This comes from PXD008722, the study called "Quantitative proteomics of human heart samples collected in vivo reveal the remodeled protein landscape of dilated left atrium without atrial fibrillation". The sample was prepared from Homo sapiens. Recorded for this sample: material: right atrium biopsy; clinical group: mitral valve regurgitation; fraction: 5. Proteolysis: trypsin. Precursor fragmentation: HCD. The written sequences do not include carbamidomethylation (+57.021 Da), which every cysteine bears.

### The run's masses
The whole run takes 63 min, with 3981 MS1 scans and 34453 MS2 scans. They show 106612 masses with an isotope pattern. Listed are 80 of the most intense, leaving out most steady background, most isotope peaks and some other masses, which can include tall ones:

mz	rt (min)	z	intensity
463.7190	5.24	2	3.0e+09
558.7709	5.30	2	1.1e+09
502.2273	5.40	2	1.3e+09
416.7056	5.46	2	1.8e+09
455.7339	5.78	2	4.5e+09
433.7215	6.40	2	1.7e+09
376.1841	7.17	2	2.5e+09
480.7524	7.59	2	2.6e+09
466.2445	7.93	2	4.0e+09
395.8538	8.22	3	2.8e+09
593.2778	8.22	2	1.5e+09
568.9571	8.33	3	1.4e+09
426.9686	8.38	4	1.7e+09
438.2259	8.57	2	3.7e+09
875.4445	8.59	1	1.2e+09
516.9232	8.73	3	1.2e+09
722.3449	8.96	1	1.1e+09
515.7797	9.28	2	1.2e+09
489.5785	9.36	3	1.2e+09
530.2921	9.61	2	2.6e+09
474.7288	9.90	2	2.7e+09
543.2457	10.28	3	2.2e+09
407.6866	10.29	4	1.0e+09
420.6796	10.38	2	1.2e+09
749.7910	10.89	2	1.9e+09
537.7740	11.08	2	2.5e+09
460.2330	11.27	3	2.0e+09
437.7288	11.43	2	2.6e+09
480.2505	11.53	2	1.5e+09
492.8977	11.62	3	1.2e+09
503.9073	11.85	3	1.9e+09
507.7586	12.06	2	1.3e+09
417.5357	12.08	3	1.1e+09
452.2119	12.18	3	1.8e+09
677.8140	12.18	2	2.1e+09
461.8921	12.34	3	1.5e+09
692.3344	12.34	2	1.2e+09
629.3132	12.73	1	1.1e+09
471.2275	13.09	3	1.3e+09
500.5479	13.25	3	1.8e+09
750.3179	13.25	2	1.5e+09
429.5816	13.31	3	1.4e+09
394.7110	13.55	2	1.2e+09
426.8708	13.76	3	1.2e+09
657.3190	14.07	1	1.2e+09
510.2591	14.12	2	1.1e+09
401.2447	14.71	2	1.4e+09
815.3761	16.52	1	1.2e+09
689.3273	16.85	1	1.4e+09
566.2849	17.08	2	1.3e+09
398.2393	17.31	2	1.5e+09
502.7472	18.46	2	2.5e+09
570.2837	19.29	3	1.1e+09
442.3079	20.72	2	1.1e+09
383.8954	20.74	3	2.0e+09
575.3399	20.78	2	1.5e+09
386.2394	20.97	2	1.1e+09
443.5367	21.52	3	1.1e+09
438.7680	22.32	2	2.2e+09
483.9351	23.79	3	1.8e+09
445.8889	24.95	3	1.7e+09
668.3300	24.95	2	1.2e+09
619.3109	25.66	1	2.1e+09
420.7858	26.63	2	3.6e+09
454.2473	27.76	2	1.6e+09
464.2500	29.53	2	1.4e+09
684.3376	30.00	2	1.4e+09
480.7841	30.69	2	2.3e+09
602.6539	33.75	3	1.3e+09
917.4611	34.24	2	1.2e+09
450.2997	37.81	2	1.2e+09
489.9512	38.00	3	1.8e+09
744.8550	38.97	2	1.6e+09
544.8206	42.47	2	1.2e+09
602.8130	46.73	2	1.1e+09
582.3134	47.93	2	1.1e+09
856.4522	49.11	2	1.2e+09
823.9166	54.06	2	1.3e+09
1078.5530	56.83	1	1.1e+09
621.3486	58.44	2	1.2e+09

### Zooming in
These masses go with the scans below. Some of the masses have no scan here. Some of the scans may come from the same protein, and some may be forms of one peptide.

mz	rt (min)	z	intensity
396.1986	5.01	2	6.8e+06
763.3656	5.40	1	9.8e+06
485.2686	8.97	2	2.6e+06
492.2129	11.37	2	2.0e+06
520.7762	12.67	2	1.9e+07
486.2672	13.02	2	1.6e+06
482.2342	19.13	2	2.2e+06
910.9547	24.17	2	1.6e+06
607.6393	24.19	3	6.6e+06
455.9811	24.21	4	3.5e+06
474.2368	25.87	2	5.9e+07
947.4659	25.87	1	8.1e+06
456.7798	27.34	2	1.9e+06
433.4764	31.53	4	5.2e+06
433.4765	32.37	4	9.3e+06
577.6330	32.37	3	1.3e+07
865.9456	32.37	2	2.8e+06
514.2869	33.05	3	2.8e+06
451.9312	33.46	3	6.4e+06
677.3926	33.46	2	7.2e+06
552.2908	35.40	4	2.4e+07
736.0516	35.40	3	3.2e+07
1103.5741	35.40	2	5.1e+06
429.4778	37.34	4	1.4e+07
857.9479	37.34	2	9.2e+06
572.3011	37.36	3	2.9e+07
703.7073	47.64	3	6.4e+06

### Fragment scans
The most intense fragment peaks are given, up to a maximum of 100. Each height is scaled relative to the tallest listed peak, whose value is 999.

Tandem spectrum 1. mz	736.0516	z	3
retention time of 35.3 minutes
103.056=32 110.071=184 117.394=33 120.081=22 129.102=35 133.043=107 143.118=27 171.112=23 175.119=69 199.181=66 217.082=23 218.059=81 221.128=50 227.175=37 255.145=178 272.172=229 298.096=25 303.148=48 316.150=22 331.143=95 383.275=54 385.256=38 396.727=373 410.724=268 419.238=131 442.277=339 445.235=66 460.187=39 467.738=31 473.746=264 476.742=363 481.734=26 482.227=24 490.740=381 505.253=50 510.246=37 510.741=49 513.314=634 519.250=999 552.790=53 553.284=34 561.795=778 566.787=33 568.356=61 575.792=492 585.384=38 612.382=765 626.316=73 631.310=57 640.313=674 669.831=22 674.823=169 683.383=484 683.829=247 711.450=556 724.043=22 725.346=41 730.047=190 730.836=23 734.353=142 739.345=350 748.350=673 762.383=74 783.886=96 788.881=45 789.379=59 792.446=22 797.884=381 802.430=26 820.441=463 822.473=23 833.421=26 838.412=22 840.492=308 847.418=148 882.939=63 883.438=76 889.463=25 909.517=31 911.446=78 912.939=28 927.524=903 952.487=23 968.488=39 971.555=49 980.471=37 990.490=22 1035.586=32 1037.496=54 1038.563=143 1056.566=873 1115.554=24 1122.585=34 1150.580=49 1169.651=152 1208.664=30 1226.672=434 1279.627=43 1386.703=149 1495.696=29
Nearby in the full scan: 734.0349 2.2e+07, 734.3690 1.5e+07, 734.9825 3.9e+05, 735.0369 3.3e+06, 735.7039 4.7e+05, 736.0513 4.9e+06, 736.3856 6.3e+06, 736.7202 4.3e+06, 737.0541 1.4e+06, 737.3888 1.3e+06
Best hit: ILRGQDHCGIESEVVAGIPR
ID confidence: 99%
Protein: Cathepsin B (CTSB, P07858)
Peak identities: H immonium = 110.071 | C(cam) immonium = 133.043 | internal GI-CO = 143.118 | internal GI = 171.112 | y1 = 175.119 | a2 = 199.181 | internal ES = 217.082 | internal CG = 218.059 | b2 = 227.175 | y2-NH3 = 255.145 | y2 = 272.172 | internal HC = 298.096 | internal SEV = 316.150 | internal CGI = 331.143 | b3 = 383.275 | y3 = 385.256 | b7++ = 410.724 | y4 = 442.277 | internal CGIE = 460.187 | b8-H2O++ = 481.734 | b8-NH3++ = 482.227 | b8++ = 490.740 | b9-H2O++ = 510.246 | b9-NH3++ = 510.741 | y5 = 513.314 | b9++ = 519.250 | b10-H2O++ = 566.787 | b5 = 568.356 | b10++ = 575.792 | y6 = 612.382 | b11-H2O++ = 631.310 | b11++ = 640.313 | b12-H2O++ = 674.823 | b6 = 683.383 | b12++ = 683.829 | y7 = 711.450 | parent-H2O+++ = 730.047 | b13-H2O++ = 739.345 | b13++ = 748.350 | y14++ = 762.383 | b14-H2O++ = 788.881 | b14-H2O++ 13C = 789.379 | a7 = 792.446 | b14++ = 797.884 | b7-H2O = 802.430 | b7 = 820.441 | b15-H2O++ = 838.412 | y8 = 840.492 | b15++ = 847.418 | b16++ = 882.939 | b16++ 13C = 883.438 | y9-H2O = 909.517 | b17++ = 911.446 | y9 = 927.524 | b8 = 980.471 | y18++ = 990.490 | b9 = 1037.496 | y10-H2O = 1038.563 | y10 = 1056.566 | a10 = 1122.585 | b10 = 1150.580 | y11 = 1169.651 | y12-H2O = 1208.664 | y12 = 1226.672 | b11 = 1279.627 | y13 = 1386.703 | b13 = 1495.696

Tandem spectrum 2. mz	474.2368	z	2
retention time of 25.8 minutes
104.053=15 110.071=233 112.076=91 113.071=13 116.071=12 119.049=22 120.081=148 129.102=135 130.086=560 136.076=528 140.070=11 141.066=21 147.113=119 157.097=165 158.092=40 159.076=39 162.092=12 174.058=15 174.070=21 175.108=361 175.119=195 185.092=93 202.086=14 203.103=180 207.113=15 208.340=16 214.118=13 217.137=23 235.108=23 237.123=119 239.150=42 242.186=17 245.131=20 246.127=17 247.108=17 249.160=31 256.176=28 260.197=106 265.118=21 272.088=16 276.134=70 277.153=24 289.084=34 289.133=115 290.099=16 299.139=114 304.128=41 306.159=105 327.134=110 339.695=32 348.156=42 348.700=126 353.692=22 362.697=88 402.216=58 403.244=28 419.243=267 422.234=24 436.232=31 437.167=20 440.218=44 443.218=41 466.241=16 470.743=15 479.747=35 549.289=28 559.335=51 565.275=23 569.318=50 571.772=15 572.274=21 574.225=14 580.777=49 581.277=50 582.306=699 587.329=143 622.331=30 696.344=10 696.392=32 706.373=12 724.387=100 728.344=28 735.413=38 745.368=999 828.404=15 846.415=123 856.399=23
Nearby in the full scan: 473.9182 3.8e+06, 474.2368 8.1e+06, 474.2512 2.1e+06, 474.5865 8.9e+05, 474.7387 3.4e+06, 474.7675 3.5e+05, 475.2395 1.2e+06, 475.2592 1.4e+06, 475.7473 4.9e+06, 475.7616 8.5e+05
Best hit: TTYYIMR
ID confidence: 99%
Protein: Phosphoglucomutase-like protein 5 (PGM5, Q15124)
Peak identities: M immonium = 104.053 | Y immonium = 136.076 | y1-NH3 = 158.092 | a2 = 175.108 | y1 = 175.119 | b2-H2O = 185.092 | b2 = 203.103 | internal IM-CO = 217.137 | internal TY-CO = 237.123 | internal IM = 245.131 | internal TY-H2O = 247.108 | internal YI-CO = 249.160 | internal TY = 265.118 | internal YI = 277.153 | y2-NH3 = 289.133 | internal YY-CO = 299.139 | y2 = 306.159 | internal YY = 327.134 | b3-H2O = 348.156 | y3-NH3 = 402.216 | y3 = 419.243 | internal YYI = 440.218 | y4-NH3 = 565.275 | y4 = 582.306 | y5-NH3 = 728.344 | y5 = 745.368 | y6-H2O = 828.404 | y6 = 846.415

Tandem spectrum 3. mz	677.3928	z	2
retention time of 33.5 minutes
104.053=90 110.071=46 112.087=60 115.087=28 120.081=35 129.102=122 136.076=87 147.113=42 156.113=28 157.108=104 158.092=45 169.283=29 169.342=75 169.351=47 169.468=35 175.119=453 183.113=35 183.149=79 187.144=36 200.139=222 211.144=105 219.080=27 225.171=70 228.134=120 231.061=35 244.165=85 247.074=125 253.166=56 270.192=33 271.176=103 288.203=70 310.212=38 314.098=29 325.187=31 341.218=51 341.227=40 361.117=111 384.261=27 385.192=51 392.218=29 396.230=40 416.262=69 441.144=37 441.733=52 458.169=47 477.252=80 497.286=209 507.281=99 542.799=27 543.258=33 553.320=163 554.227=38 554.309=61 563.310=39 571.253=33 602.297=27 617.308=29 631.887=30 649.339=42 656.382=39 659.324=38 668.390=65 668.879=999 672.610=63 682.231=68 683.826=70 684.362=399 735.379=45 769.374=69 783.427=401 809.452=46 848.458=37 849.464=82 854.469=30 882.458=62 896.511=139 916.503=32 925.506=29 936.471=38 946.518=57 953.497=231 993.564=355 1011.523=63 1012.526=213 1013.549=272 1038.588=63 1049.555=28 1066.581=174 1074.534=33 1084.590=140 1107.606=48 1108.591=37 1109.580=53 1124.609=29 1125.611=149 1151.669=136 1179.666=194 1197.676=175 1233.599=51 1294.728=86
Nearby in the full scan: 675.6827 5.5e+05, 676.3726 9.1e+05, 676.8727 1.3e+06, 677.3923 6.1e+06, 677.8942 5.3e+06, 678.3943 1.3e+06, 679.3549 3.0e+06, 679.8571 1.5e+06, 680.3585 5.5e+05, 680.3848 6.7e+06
Best hit: RLAPGNCLAILR
ID confidence: 99%
Protein: Kelch-like protein 41 (KLHL41, O60662)
Peak identities: R-NH3 immonium = 112.087 | y1-H2O = 157.108 | y1-NH3 = 158.092 | y1 = 175.119 | b2-NH3 = 253.166 | b2 = 270.192 | y2-NH3 = 271.176 | y2 = 288.203 | b3 = 341.227 | y3-NH3 = 384.261 | b7++ = 385.192 | b8++ = 441.733 | b9++ = 477.252 | y9++ = 507.281 | y10++ = 542.799 | parent-H2O++ = 668.390 | parent-NH3++ = 668.879 | b7 = 769.374 | a8 = 854.469 | b8 = 882.458 | y8 = 916.503 | a9 = 925.506 | b9-NH3 = 936.471 | b9 = 953.497 | y9 = 1013.549 | a10 = 1038.588 | b10-NH3 = 1049.555 | b10 = 1066.581 | y10 = 1084.590 | a11 = 1151.669 | b11 = 1179.666 | y11 = 1197.676

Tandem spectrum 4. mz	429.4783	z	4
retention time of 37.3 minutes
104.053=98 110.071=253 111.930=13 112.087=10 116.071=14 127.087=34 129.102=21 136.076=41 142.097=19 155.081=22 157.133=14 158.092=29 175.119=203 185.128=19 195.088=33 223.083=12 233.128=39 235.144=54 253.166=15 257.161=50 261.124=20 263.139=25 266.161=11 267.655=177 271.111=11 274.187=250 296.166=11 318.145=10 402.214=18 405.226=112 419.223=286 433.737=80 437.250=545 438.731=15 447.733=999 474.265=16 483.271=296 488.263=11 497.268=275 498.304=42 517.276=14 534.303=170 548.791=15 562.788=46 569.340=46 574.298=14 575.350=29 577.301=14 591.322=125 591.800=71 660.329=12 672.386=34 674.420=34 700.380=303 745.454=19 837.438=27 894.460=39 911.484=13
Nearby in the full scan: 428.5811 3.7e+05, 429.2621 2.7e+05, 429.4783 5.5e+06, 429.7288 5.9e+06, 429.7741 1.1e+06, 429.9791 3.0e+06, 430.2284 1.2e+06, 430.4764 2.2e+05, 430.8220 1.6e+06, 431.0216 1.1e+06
Best hit: IRIDAMHGVMGPYVR
ID confidence: 99%
Protein: Phosphoglucomutase-like protein 5 (PGM5, Q15124)
Peak identities: M immonium = 104.053 | H immonium = 110.071 | R-NH3 immonium = 112.087 | b2-NH3++ = 127.087 | Y immonium = 136.076 | internal GP = 155.081 | y1-NH3 = 158.092 | y1 = 175.119 | internal HG = 195.088 | internal PY-CO = 233.128 | internal YV-CO = 235.144 | b2-NH3 = 253.166 | y2-NH3 = 257.161 | internal PY = 261.124 | internal YV = 263.139 | y4++ = 267.655 | y2 = 274.187 | y5++ = 296.166 | internal GPY = 318.145 | b7++ = 419.223 | y3 = 437.250 | b8-H2O++ = 438.731 | b8++ = 447.733 | b9-H2O++ = 488.263 | b9++ = 497.268 | b4 = 498.304 | y4-NH3 = 517.276 | y4 = 534.303 | b10++ = 562.788 | b5 = 569.340 | y5-NH3 = 574.298 | y5 = 591.322 | a6 = 672.386 | b6 = 700.380 | b7 = 837.438 | b8 = 894.460

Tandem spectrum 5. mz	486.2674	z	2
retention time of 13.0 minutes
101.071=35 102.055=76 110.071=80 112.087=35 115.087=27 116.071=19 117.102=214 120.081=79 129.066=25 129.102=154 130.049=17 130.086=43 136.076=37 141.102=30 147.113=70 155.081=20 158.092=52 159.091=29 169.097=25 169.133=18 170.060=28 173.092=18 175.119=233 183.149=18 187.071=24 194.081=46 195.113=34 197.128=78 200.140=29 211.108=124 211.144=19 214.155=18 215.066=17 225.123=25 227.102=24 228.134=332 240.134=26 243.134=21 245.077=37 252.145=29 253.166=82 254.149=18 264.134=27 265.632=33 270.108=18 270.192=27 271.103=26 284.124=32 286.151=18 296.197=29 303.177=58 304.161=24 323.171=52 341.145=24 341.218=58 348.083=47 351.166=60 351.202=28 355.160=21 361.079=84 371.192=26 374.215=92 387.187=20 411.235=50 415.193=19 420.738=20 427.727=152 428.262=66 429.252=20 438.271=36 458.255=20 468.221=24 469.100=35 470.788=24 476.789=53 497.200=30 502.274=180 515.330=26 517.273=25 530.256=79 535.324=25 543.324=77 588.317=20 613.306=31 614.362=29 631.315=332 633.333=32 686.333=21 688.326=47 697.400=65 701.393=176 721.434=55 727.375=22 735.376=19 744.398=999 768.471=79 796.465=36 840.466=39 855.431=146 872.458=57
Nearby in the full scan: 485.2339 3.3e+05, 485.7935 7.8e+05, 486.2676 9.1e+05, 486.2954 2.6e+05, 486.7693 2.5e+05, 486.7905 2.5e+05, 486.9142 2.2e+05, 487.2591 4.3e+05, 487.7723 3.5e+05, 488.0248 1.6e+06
Best hit: VQLEQAGAR
ID confidence: 99%
Protein: Obscurin-like protein 1 (OBSL1, O75147)
Peak identities: Q immonium = 101.071 | E immonium = 102.055 | R-NH3 immonium = 112.087 | internal AG = 129.066 | y1-NH3 = 158.092 | y1 = 175.119 | a2 = 200.140 | b2-NH3 = 211.108 | internal LE-H2O = 225.123 | b2 = 228.134 | internal LE = 243.134 | y3-NH3 = 286.151 | y3 = 303.177 | b3 = 341.218 | internal QLE = 371.192 | y4 = 374.215 | y8-H2O++ = 427.727 | y5 = 502.274 | y6-H2O = 613.306 | y6 = 631.315 | y7-NH3 = 727.375 | y7 = 744.398 | y8-NH3 = 855.431 | y8 = 872.458

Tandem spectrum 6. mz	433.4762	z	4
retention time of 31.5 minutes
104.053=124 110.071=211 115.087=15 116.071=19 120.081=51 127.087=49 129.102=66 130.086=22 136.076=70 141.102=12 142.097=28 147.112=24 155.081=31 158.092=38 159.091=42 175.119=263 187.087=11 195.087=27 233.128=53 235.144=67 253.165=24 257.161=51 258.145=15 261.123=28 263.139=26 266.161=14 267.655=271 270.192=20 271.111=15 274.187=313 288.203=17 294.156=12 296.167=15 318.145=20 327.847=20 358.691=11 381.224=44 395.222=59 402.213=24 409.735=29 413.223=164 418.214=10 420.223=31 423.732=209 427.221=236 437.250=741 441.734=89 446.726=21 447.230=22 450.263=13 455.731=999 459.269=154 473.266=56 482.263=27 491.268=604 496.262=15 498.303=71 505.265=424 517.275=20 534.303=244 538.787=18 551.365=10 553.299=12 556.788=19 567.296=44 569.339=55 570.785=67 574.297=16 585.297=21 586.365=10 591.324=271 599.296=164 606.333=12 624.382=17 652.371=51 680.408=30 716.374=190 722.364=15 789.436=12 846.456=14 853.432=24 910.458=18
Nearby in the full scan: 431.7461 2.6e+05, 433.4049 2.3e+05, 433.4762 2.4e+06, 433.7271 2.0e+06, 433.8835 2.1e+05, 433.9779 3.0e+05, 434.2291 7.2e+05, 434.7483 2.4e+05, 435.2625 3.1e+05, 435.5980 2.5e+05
Against scan 4, the neutral mass is about 15.99 Da heavier. The peaks in common include scan 4's b5, y1, y2, y3, y4, y4++, y5 and y5++. Shifted by that mass, divided by the ion's charge: scan 4's b6 to 716.374, b7 to 853.432, b7++ to 427.221, b8 to 910.458, b8++ to 455.731.
Best hit: IRIDAM(ox)HGVMGPYVR
ID confidence: 99%
Protein: Phosphoglucomutase-like protein 5 (PGM5, Q15124)
Peak identities: M immonium = 104.053 | H immonium = 110.071 | b2-NH3++ = 127.087 | Y immonium = 136.076 | internal GP = 155.081 | y1-NH3 = 158.092 | y1 = 175.119 | internal HG = 195.087 | internal PY-CO = 233.128 | internal YV-CO = 235.144 | b2-NH3 = 253.165 | y2-NH3 = 257.161 | internal PY = 261.123 | internal YV = 263.139 | y4++ = 267.655 | b2 = 270.192 | y2 = 274.187 | internal HGV = 294.156 | y5++ = 296.167 | internal GPY = 318.145 | b6++ = 358.691 | b7-H2O++ = 418.214 | y3-NH3 = 420.223 | b7++ = 427.221 | y3 = 437.250 | b8-H2O++ = 446.726 | b8-H2O++ 13C = 447.230 | b8++ = 455.731 | b9-H2O++ = 496.262 | b4 = 498.303 | b9++ = 505.265 | y4-NH3 = 517.275 | y4 = 534.303 | b5 = 569.339 | b10++ = 570.785 | y5-NH3 = 574.297 | y5 = 591.324 | b11++ = 599.296 | b6 = 716.374 | y6 = 722.364 | b7-CH4SO = 789.436 | b8-CH4SO = 846.456 | b7 = 853.432 | b8 = 910.458

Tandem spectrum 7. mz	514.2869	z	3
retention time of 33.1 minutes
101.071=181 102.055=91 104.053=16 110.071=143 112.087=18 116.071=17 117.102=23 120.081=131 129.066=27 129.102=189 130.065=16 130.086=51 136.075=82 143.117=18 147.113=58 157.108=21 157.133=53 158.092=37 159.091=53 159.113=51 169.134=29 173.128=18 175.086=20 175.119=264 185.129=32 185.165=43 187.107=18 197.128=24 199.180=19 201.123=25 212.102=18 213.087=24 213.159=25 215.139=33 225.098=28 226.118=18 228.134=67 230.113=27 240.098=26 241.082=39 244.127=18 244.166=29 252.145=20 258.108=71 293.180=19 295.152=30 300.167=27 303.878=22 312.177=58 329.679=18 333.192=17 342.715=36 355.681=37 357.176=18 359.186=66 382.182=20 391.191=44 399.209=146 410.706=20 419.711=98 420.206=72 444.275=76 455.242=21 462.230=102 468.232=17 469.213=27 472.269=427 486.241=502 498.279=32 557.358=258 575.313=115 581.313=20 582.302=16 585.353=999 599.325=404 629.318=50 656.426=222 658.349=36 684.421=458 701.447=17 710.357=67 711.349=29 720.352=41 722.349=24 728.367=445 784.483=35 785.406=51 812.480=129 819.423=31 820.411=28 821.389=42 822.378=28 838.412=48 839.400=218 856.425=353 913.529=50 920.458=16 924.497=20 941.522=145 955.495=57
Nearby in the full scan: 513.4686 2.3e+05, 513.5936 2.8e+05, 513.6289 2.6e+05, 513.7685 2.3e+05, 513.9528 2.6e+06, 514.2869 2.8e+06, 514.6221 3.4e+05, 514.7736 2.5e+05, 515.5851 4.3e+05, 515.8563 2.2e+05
Best hit: RMALLVQELSSHR picked at isotope +1
ID confidence: 99%
Protein: Steroid receptor RNA activator 1 (SRA1, Q9HD15)
Peak identities: Q immonium = 101.071 | E immonium = 102.055 | M immonium = 104.053 | H immonium = 110.071 | R-NH3 immonium = 112.087 | y1-H2O = 157.108 | internal AL-CO = 157.133 | y1-NH3 = 158.092 | internal LS-CO = 173.128 | y1 = 175.119 | internal AL = 185.129 | internal LV-CO = 185.165 | internal LS = 201.123 | internal LV = 213.159 | internal SH = 225.098 | internal VQ = 228.134 | internal QE-CO = 230.113 | internal QE-H2O = 240.098 | internal QE = 258.108 | b5++ = 293.180 | y2-NH3 = 295.152 | y5++ = 300.167 | y2 = 312.177 | b6++ = 342.715 | y6-H2O++ = 355.681 | internal VQE = 357.176 | b3 = 359.186 | y3-NH3 = 382.182 | y3 = 399.209 | y7-H2O++ = 419.711 | y7-NH3++ = 420.206 | a4 = 444.275 | b4-NH3 = 455.242 | y4-H2O = 468.232 | y4-NH3 = 469.213 | b4 = 472.269 | y4 = 486.241 | a5 = 557.358 | y5-H2O = 581.313 | y5-NH3 = 582.302 | b5 = 585.353 | y5 = 599.325 | a6 = 656.426 | b6 = 684.421 | y6-H2O = 710.357 | y6 = 728.367 | a7 = 784.483 | b7 = 812.480 | y7-H2O = 838.412 | y7-NH3 = 839.400 | y7 = 856.425 | a8 = 913.529 | b8-NH3 = 924.497 | b8 = 941.522 | y8 = 955.495

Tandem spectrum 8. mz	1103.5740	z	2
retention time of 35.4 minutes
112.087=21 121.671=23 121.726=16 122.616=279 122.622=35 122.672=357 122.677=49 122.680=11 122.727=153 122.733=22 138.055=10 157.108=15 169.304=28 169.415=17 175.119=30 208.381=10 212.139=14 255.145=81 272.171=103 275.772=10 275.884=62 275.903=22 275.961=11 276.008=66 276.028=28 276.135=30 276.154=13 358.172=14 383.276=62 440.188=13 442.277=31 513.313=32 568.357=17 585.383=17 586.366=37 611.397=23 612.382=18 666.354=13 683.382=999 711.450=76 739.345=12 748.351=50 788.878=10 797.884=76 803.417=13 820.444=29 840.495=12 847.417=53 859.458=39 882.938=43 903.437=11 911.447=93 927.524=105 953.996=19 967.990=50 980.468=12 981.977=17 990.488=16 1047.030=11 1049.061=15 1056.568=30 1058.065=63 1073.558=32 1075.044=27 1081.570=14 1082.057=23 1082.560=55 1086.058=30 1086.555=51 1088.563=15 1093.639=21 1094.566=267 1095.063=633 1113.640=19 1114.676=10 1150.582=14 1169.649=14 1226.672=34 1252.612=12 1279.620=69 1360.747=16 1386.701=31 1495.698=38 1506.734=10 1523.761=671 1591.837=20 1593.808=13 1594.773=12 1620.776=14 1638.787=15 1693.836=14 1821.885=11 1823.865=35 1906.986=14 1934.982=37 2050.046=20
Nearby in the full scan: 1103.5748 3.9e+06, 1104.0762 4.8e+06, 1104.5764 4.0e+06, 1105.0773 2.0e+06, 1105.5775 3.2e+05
Same neutral mass as scan 1, in a different charge state and at about the same time. Recurring here: scan 1's y7, y8, y9, y10, y11, y12, y13 and y18++.
Best hit: ILRGQDHCGIESEVVAGIPR
ID confidence: 99%
Protein: Cathepsin B (CTSB, P07858)
Peak identities: R-NH3 immonium = 112.087 | y1-H2O = 157.108 | y1 = 175.119 | y2-NH3 = 255.145 | y2 = 272.171 | b3 = 383.276 | y4 = 442.277 | y5 = 513.313 | b5 = 568.357 | y6 = 612.382 | b6-NH3 = 666.354 | b6 = 683.382 | y7 = 711.450 | b13-H2O++ = 739.345 | b13++ = 748.351 | b14-H2O++ = 788.878 | b14++ = 797.884 | b7-NH3 = 803.417 | b7 = 820.444 | y8 = 840.495 | b15++ = 847.417 | b16++ = 882.938 | y17-H2O++ = 903.437 | b17++ = 911.447 | y9 = 927.524 | b18++ = 967.990 | b8 = 980.468 | y18-NH3++ = 981.977 | y18++ = 990.488 | y19++ = 1047.030 | y10 = 1056.568 | parent-H2O++ = 1094.566 | parent-NH3++ = 1095.063 | b10 = 1150.582 | y11 = 1169.649 | y12 = 1226.672 | b11 = 1279.620 | y13 = 1386.701 | b13 = 1495.698 | y14-NH3 = 1506.734 | y14 = 1523.761 | b14 = 1594.773 | y15-H2O = 1620.776 | y15 = 1638.787 | b15 = 1693.836 | b17 = 1821.885 | y17 = 1823.865 | a18 = 1906.986 | b18 = 1934.982

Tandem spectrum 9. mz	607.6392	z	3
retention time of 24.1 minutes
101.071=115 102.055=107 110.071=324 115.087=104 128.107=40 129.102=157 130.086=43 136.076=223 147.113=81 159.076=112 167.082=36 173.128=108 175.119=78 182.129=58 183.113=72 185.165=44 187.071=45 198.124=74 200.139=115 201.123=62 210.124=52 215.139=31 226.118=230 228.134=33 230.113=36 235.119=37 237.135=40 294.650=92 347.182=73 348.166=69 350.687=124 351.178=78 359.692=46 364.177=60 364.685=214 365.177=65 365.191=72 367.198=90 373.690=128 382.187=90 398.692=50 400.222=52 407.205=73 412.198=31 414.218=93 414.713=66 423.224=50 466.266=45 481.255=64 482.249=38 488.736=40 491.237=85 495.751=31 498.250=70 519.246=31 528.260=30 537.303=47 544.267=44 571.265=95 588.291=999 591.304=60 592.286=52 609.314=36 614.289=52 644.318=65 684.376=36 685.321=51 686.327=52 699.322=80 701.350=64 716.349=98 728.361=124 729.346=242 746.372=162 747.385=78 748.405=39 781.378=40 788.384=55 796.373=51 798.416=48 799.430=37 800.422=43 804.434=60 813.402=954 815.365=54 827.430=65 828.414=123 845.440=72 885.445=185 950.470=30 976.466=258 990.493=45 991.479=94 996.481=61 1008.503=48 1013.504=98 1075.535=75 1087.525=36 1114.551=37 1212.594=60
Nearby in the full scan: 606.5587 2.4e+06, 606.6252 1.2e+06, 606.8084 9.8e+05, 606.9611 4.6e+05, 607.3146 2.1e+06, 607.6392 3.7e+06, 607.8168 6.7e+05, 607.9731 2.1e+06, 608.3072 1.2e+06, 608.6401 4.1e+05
Best hit: QVHPFHVYPQPGMQR
ID confidence: 99%
Protein: BAG family molecular chaperone regulator 3 (BAG3, O95817)
Peak identities: a1 = 101.071 | H immonium = 110.071 | Y immonium = 136.076 | y1 = 175.119 | internal PQ-CO = 198.124 | a2 = 200.139 | b2-H2O = 210.124 | internal PQ = 226.118 | b2 = 228.134 | internal HP = 235.119 | internal VH = 237.135 | y5++ = 294.650 | b3-H2O = 347.182 | b3-NH3 = 348.166 | b6-H2O++ = 364.685 | b6-NH3++ = 365.177 | b3 = 365.191 | b6++ = 373.690 | internal HPF = 382.187 | y7-NH3++ = 398.692 | y7++ = 407.205 | b7-H2O++ = 414.218 | b7-NH3++ = 414.713 | b7++ = 423.224 | internal VHPF = 481.255 | y8++ = 488.736 | y4 = 491.237 | b8-H2O++ = 495.751 | internal HPFH = 519.246 | y5-NH3 = 571.265 | y5 = 588.291 | b5-H2O = 591.304 | b5-NH3 = 592.286 | b5 = 609.314 | internal PFHVY = 644.318 | y6-NH3 = 699.322 | y6 = 716.349 | b6-H2O = 728.361 | b6-NH3 = 729.346 | b6 = 746.372 | y7-NH3 = 796.373 | y7 = 813.402 | b7-H2O = 827.430 | b7-NH3 = 828.414 | b7 = 845.440 | y8 = 976.466 | b8-H2O = 990.493 | b8-NH3 = 991.479 | b8 = 1008.503 | y9 = 1075.535 | y10 = 1212.594

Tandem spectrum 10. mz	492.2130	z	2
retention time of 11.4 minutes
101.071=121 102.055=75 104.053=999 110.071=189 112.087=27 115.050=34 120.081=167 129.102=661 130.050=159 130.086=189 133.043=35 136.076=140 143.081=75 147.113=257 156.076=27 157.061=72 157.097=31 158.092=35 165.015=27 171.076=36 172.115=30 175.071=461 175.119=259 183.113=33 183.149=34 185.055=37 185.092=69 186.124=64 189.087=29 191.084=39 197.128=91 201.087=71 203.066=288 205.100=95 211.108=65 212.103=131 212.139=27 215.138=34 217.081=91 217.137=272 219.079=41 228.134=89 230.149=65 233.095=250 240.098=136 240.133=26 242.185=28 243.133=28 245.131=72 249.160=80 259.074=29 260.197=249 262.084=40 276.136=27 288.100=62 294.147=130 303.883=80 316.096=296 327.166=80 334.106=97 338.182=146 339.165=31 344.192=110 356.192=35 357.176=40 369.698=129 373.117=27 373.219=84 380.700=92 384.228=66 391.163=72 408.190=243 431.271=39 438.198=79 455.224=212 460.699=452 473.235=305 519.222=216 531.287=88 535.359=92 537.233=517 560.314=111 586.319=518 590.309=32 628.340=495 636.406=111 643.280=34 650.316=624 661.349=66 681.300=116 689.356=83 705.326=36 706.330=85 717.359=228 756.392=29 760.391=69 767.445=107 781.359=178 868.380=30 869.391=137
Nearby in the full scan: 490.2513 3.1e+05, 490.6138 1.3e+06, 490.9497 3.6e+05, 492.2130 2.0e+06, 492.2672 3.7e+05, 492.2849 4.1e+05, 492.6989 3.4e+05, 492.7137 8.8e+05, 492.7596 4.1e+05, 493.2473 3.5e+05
Best hit: DSMIENM(ox)K
ID confidence: 99%
Protein: General vesicular transport factor p115 (USO1, O60763)
Peak identities: E immonium = 102.055 | M immonium = 104.053 | y1-H2O = 129.102 | y1-NH3 = 130.086 | y1 = 147.113 | a2 = 175.071 | b2-H2O = 185.055 | b2 = 203.066 | y2-CH4SO = 230.149 | y2-H2O = 276.136 | y2 = 294.147 | b3-H2O = 316.096 | b3 = 334.106 | internal IEN-H2O = 339.165 | y3-CH4SO = 344.192 | internal IEN = 357.176 | y3-NH3 = 391.163 | y3 = 408.190 | y4-CH4SO = 473.235 | y4-H2O = 519.222 | y4 = 537.233 | y5-CH4SO = 586.319 | y5 = 650.316 | y6-CH4SO = 717.359 | y6 = 781.359 | y7 = 868.380
Another precursor seems to contribute: LNQPGTPTR [z=2] - y1 = 175.119 | b2 = 228.134 | b3 = 356.192 | y3 = 373.219 | y5 = 531.287 | y6 = 628.340

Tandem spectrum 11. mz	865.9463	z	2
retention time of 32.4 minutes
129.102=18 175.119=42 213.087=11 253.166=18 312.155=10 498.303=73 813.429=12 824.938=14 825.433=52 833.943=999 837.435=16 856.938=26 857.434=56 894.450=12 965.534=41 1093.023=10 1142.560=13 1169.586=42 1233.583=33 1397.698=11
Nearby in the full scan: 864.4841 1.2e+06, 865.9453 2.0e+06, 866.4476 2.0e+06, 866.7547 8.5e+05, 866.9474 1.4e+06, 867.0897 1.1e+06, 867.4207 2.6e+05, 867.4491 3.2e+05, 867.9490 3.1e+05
Compared with scan 4, the neutral mass is about 15.99 Da heavier. Shared peaks include that scan's b4, b7, b8 and y1.
Best hit: IRIDAMHGVM(ox)GPYVR
ID confidence: 90%
Protein: Phosphoglucomutase-like protein 5 (PGM5, Q15124)
Peak identities: y1 = 175.119 | b2-NH3 = 253.166 | b4 = 498.303 | parent-CH4SO++ = 833.943 | b7 = 837.435 | parent-H2O++ = 856.938 | parent-NH3++ = 857.434 | b8 = 894.450 | y11-CH4SO = 1169.586 | y11 = 1233.583 | y13-CH4SO = 1397.698

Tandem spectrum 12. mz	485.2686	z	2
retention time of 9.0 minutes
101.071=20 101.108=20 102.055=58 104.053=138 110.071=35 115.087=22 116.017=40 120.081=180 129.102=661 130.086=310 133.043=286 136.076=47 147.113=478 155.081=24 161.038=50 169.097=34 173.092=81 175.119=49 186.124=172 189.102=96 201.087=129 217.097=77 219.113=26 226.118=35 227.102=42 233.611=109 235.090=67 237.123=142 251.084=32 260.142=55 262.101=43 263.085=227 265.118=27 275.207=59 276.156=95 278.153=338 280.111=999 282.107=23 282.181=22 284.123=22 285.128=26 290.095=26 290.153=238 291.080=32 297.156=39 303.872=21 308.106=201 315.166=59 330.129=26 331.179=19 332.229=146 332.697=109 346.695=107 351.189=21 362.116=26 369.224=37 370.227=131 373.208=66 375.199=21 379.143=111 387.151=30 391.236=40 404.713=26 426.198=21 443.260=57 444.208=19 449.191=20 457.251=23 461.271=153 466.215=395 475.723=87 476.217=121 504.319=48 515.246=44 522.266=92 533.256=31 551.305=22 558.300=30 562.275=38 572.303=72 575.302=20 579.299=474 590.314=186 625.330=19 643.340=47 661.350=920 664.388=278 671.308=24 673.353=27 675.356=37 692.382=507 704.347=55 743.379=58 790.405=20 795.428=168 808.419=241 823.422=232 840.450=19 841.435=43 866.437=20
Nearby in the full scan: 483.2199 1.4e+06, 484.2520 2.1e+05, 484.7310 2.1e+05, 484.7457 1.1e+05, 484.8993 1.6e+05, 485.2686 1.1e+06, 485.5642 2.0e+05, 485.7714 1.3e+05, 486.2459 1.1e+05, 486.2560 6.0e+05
Best hit: RGHDLIMK
ID confidence: 99%
Protein: DnaJ homolog subfamily A member 4 (DNAJA4, Q8WW22)
Peak identities: K immonium = 101.108 | M immonium = 104.053 | H immonium = 110.071 | y1-H2O = 129.102 | y1-NH3 = 130.086 | y1 = 147.113 | b4++ = 233.611 | y2-H2O = 260.142 | y2 = 278.153 | b5++ = 290.153 | b6++ = 346.695 | b3 = 351.189 | y3 = 391.236 | b4-NH3 = 449.191 | b4 = 466.215 | y4 = 504.319 | a5 = 551.305 | b5-NH3 = 562.275 | b5 = 579.299 | a6 = 664.388 | b6-NH3 = 675.356 | b6 = 692.382 | a7 = 795.428 | b7 = 823.422

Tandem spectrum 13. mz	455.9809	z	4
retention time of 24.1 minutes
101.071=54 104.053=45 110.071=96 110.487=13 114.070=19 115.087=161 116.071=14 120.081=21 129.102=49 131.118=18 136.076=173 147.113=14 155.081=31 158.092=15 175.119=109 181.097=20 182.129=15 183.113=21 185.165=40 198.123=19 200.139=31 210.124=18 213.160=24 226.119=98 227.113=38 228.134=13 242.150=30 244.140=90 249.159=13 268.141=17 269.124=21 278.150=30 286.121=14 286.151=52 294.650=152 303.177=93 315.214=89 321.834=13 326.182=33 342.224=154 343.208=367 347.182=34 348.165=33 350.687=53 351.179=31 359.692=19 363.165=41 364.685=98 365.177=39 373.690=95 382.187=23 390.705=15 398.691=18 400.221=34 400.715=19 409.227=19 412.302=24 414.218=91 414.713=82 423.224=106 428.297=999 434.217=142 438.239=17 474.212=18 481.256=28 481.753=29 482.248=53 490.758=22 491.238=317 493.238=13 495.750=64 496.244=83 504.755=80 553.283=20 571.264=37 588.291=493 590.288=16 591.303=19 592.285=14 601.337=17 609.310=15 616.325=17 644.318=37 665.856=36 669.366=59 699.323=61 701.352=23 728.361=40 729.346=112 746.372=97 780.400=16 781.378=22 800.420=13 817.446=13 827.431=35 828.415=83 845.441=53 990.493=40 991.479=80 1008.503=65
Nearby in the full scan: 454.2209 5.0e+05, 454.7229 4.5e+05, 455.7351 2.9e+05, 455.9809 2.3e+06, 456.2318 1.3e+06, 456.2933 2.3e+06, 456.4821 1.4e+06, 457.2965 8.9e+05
Same neutral mass as scan 9, at another charge and at about the same time. Recurring here: scan 9's b6++, b7, b7++, b8, y1, y4, y5 and y5++.
Best hit: QVHPFHVYPQPGMQR
ID confidence: 99%
Protein: BAG family molecular chaperone regulator 3 (BAG3, O95817)
Peak identities: a1 = 101.071 | M immonium = 104.053 | H immonium = 110.071 | F immonium = 120.081 | Y immonium = 136.076 | internal PG = 155.081 | y1-NH3 = 158.092 | y1 = 175.119 | internal PQ-CO = 198.123 | a2 = 200.139 | b2-H2O = 210.124 | internal PQ = 226.119 | b2 = 228.134 | internal PGM = 286.121 | y2-NH3 = 286.151 | y5++ = 294.650 | y2 = 303.177 | b3-H2O = 347.182 | b3-NH3 = 348.165 | b6-H2O++ = 364.685 | b6-NH3++ = 365.177 | b6++ = 373.690 | internal HPF = 382.187 | y7-NH3++ = 398.691 | b7-H2O++ = 414.218 | b7-NH3++ = 414.713 | b7++ = 423.224 | y3 = 434.217 | y4-NH3 = 474.212 | internal VHPF = 481.256 | y4 = 491.238 | b8-H2O++ = 495.750 | b8-NH3++ = 496.244 | b8++ = 504.755 | b9++ = 553.283 | y5-NH3 = 571.264 | y5 = 588.291 | b5-H2O = 591.303 | b5-NH3 = 592.285 | b5 = 609.310 | internal PFHVY = 644.318 | y6-NH3 = 699.323 | b6-H2O = 728.361 | b6-NH3 = 729.346 | b6 = 746.372 | a7 = 817.446 | b7-H2O = 827.431 | b7-NH3 = 828.415 | b7 = 845.441 | b8-H2O = 990.493 | b8-NH3 = 991.479 | b8 = 1008.503

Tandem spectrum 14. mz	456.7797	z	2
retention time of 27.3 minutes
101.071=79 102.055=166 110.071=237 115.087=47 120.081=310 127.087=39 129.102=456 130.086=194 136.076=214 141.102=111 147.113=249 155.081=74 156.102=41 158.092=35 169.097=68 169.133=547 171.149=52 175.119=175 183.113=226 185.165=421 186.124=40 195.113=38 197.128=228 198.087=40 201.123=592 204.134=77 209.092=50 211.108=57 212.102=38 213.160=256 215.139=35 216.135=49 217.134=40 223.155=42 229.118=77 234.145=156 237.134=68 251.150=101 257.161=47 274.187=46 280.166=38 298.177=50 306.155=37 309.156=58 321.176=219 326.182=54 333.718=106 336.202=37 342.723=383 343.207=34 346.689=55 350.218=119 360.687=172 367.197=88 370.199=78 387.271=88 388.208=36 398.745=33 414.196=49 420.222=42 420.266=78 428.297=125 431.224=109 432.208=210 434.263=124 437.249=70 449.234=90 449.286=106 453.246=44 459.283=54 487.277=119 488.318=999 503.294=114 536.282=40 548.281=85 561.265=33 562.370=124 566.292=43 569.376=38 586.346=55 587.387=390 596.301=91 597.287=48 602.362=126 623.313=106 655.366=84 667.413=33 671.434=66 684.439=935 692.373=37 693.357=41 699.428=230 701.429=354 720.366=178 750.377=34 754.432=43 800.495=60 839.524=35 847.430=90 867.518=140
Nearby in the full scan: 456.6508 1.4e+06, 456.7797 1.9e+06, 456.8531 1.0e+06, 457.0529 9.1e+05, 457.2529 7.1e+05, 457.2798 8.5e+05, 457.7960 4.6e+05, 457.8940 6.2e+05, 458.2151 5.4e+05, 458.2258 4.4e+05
Best hit: EVPVTIVR
ID confidence: 99%
Protein: Obscurin-like protein 1 (OBSL1, O75147)
Peak identities: a1 = 102.055 | y1-NH3 = 158.092 | y1 = 175.119 | a2 = 201.123 | b2-H2O = 211.108 | b2 = 229.118 | y2-NH3 = 257.161 | y2 = 274.187 | a3 = 298.177 | y6-H2O++ = 333.718 | y6++ = 342.723 | y3 = 387.271 | y4 = 488.318 | y5-H2O = 569.376 | y5 = 587.387 | y6-NH3 = 667.413 | y6 = 684.439
Another precursor seems to contribute: IVVHLHPAPPNKEPGPFQSSK [z=5] - y1 = 147.113 | b2 = 213.160 | y2 = 234.145 | y3 = 321.176 | y4 = 449.234 | b4 = 449.286 | b5 = 562.370 | y5 = 596.301 | y6 = 693.357 | b6 = 699.428 | y7 = 750.377 | y8 = 847.430 | b8 = 867.518

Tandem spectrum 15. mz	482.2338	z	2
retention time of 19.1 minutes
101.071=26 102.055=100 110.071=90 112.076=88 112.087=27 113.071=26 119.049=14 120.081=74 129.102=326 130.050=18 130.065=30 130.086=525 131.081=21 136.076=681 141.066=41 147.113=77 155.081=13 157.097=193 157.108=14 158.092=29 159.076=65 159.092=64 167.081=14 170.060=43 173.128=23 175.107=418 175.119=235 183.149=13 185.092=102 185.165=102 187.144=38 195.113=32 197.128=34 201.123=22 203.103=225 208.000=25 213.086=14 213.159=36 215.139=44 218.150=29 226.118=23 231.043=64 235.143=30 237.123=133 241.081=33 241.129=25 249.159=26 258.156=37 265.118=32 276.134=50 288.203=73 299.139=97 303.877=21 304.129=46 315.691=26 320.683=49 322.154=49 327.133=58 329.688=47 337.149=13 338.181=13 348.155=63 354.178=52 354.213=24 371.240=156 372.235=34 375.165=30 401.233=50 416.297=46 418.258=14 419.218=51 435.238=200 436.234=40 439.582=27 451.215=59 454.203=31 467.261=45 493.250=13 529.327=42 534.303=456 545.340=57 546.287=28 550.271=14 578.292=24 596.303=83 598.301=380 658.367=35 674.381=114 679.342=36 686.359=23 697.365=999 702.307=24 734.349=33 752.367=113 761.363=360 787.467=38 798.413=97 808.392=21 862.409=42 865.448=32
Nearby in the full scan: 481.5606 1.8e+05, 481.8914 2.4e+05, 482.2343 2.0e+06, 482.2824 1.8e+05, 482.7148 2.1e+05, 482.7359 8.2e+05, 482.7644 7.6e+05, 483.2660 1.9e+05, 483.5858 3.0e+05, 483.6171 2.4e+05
Against scan 2, this peptide measures about 15.99 Da heavier. Shared peaks include scan 2's b2 and y1. Moved by the same mass: scan 2's y2 to 322.154, y3 to 435.238, y4 to 598.301, y5 to 761.363, y6 to 862.409.
Best hit: TTYYIM(ox)R
ID confidence: 99%
Protein: Phosphoglucomutase-like protein 5 (PGM5, Q15124)
Peak identities: R-NH3 immonium = 112.087 | Y immonium = 136.076 | y1-H2O = 157.108 | y1-NH3 = 158.092 | a2 = 175.107 | y1 = 175.119 | b2-H2O = 185.092 | b2 = 203.103 | y2-CH4SO = 258.156 | y2 = 322.154 | b3-H2O = 348.155 | y3-CH4SO = 371.240 | y3 = 435.238 | y4-CH4SO = 534.303 | y4 = 598.301 | y5-CH4SO = 697.365 | y5 = 761.363 | y6-CH4SO = 798.413 | y6 = 862.409

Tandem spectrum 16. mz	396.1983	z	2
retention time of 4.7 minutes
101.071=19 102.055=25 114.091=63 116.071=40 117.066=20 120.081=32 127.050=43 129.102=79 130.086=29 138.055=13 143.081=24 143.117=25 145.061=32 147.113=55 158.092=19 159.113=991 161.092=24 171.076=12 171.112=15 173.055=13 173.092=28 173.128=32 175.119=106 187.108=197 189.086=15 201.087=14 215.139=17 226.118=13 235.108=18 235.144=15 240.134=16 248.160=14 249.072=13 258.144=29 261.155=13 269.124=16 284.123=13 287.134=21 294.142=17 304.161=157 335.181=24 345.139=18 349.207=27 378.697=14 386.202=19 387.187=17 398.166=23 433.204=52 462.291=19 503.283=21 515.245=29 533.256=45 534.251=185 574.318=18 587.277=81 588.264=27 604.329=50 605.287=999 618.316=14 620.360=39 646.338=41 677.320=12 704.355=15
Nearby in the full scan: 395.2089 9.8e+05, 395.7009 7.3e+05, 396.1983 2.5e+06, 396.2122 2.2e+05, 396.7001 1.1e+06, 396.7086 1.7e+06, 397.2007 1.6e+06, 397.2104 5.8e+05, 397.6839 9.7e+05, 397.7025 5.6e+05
Best hit: SVATEER
ID confidence: 99%
Protein: BAG family molecular chaperone regulator 3 (BAG3, O95817)
Peak identities: E immonium = 102.055 | internal VA-CO = 143.117 | y1-NH3 = 158.092 | a2 = 159.113 | internal VA = 171.112 | internal AT = 173.092 | y1 = 175.119 | b2 = 187.108 | b3-H2O = 240.134 | b3 = 258.144 | y2-NH3 = 287.134 | y5-H2O++ = 294.142 | y2 = 304.161 | y3 = 433.204 | y4 = 534.251 | y5-H2O = 587.277 | y5-NH3 = 588.264 | y5 = 605.287 | y6 = 704.355

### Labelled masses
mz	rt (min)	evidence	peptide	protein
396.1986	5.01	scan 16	SVATEER	BAG3
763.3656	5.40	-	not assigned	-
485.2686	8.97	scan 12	RGHDLIMK	DNAJA4
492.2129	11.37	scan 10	DSMIENM(ox)K	USO1
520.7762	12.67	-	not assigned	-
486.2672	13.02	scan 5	VQLEQAGAR	OBSL1
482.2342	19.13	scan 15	TTYYIM(ox)R	PGM5
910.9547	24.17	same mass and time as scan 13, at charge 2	QVHPFHVYPQPGMQR	BAG3
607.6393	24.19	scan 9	QVHPFHVYPQPGMQR	BAG3
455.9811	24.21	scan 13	QVHPFHVYPQPGMQR	BAG3
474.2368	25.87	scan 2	TTYYIMR	PGM5
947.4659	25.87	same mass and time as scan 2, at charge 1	TTYYIMR	PGM5
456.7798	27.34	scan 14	EVPVTIVR	OBSL1
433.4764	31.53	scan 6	IRIDAM(ox)HGVMGPYVR	PGM5
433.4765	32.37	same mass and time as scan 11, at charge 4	IRIDAMHGVM(ox)GPYVR	PGM5
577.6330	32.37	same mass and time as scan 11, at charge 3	IRIDAMHGVM(ox)GPYVR	PGM5
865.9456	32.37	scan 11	IRIDAMHGVM(ox)GPYVR	PGM5
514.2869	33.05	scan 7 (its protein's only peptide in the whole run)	RMALLVQELSSHR picked at isotope +1	SRA1 (rests on one peptide)
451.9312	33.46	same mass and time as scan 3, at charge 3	RLAPGNCLAILR	KLHL41
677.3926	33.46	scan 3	RLAPGNCLAILR	KLHL41
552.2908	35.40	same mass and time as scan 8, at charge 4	ILRGQDHCGIESEVVAGIPR	CTSB
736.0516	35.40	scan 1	ILRGQDHCGIESEVVAGIPR	CTSB
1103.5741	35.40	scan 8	ILRGQDHCGIESEVVAGIPR	CTSB
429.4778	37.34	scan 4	IRIDAMHGVMGPYVR	PGM5
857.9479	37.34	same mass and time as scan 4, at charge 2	IRIDAMHGVMGPYVR	PGM5
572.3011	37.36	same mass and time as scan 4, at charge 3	IRIDAMHGVMGPYVR	PGM5
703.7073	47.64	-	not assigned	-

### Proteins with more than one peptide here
- Scans 2, 4, 6, 11 and 15: 2 peptides of Phosphoglucomutase-like protein 5 (PGM5, Q15124). These scans cover residues 225-239 and 442-448 of its 567 residues.
- Scans 5 and 14: 2 peptides of Obscurin-like protein 1 (OBSL1, O75147). These scans cover residues 1315-1323 and 1626-1633 of its 1896 residues.
- Scans 9, 13 and 16: 2 peptides of BAG family molecular chaperone regulator 3 (BAG3, O95817). These scans cover residues 107-121 and 389-395 of its 575 residues.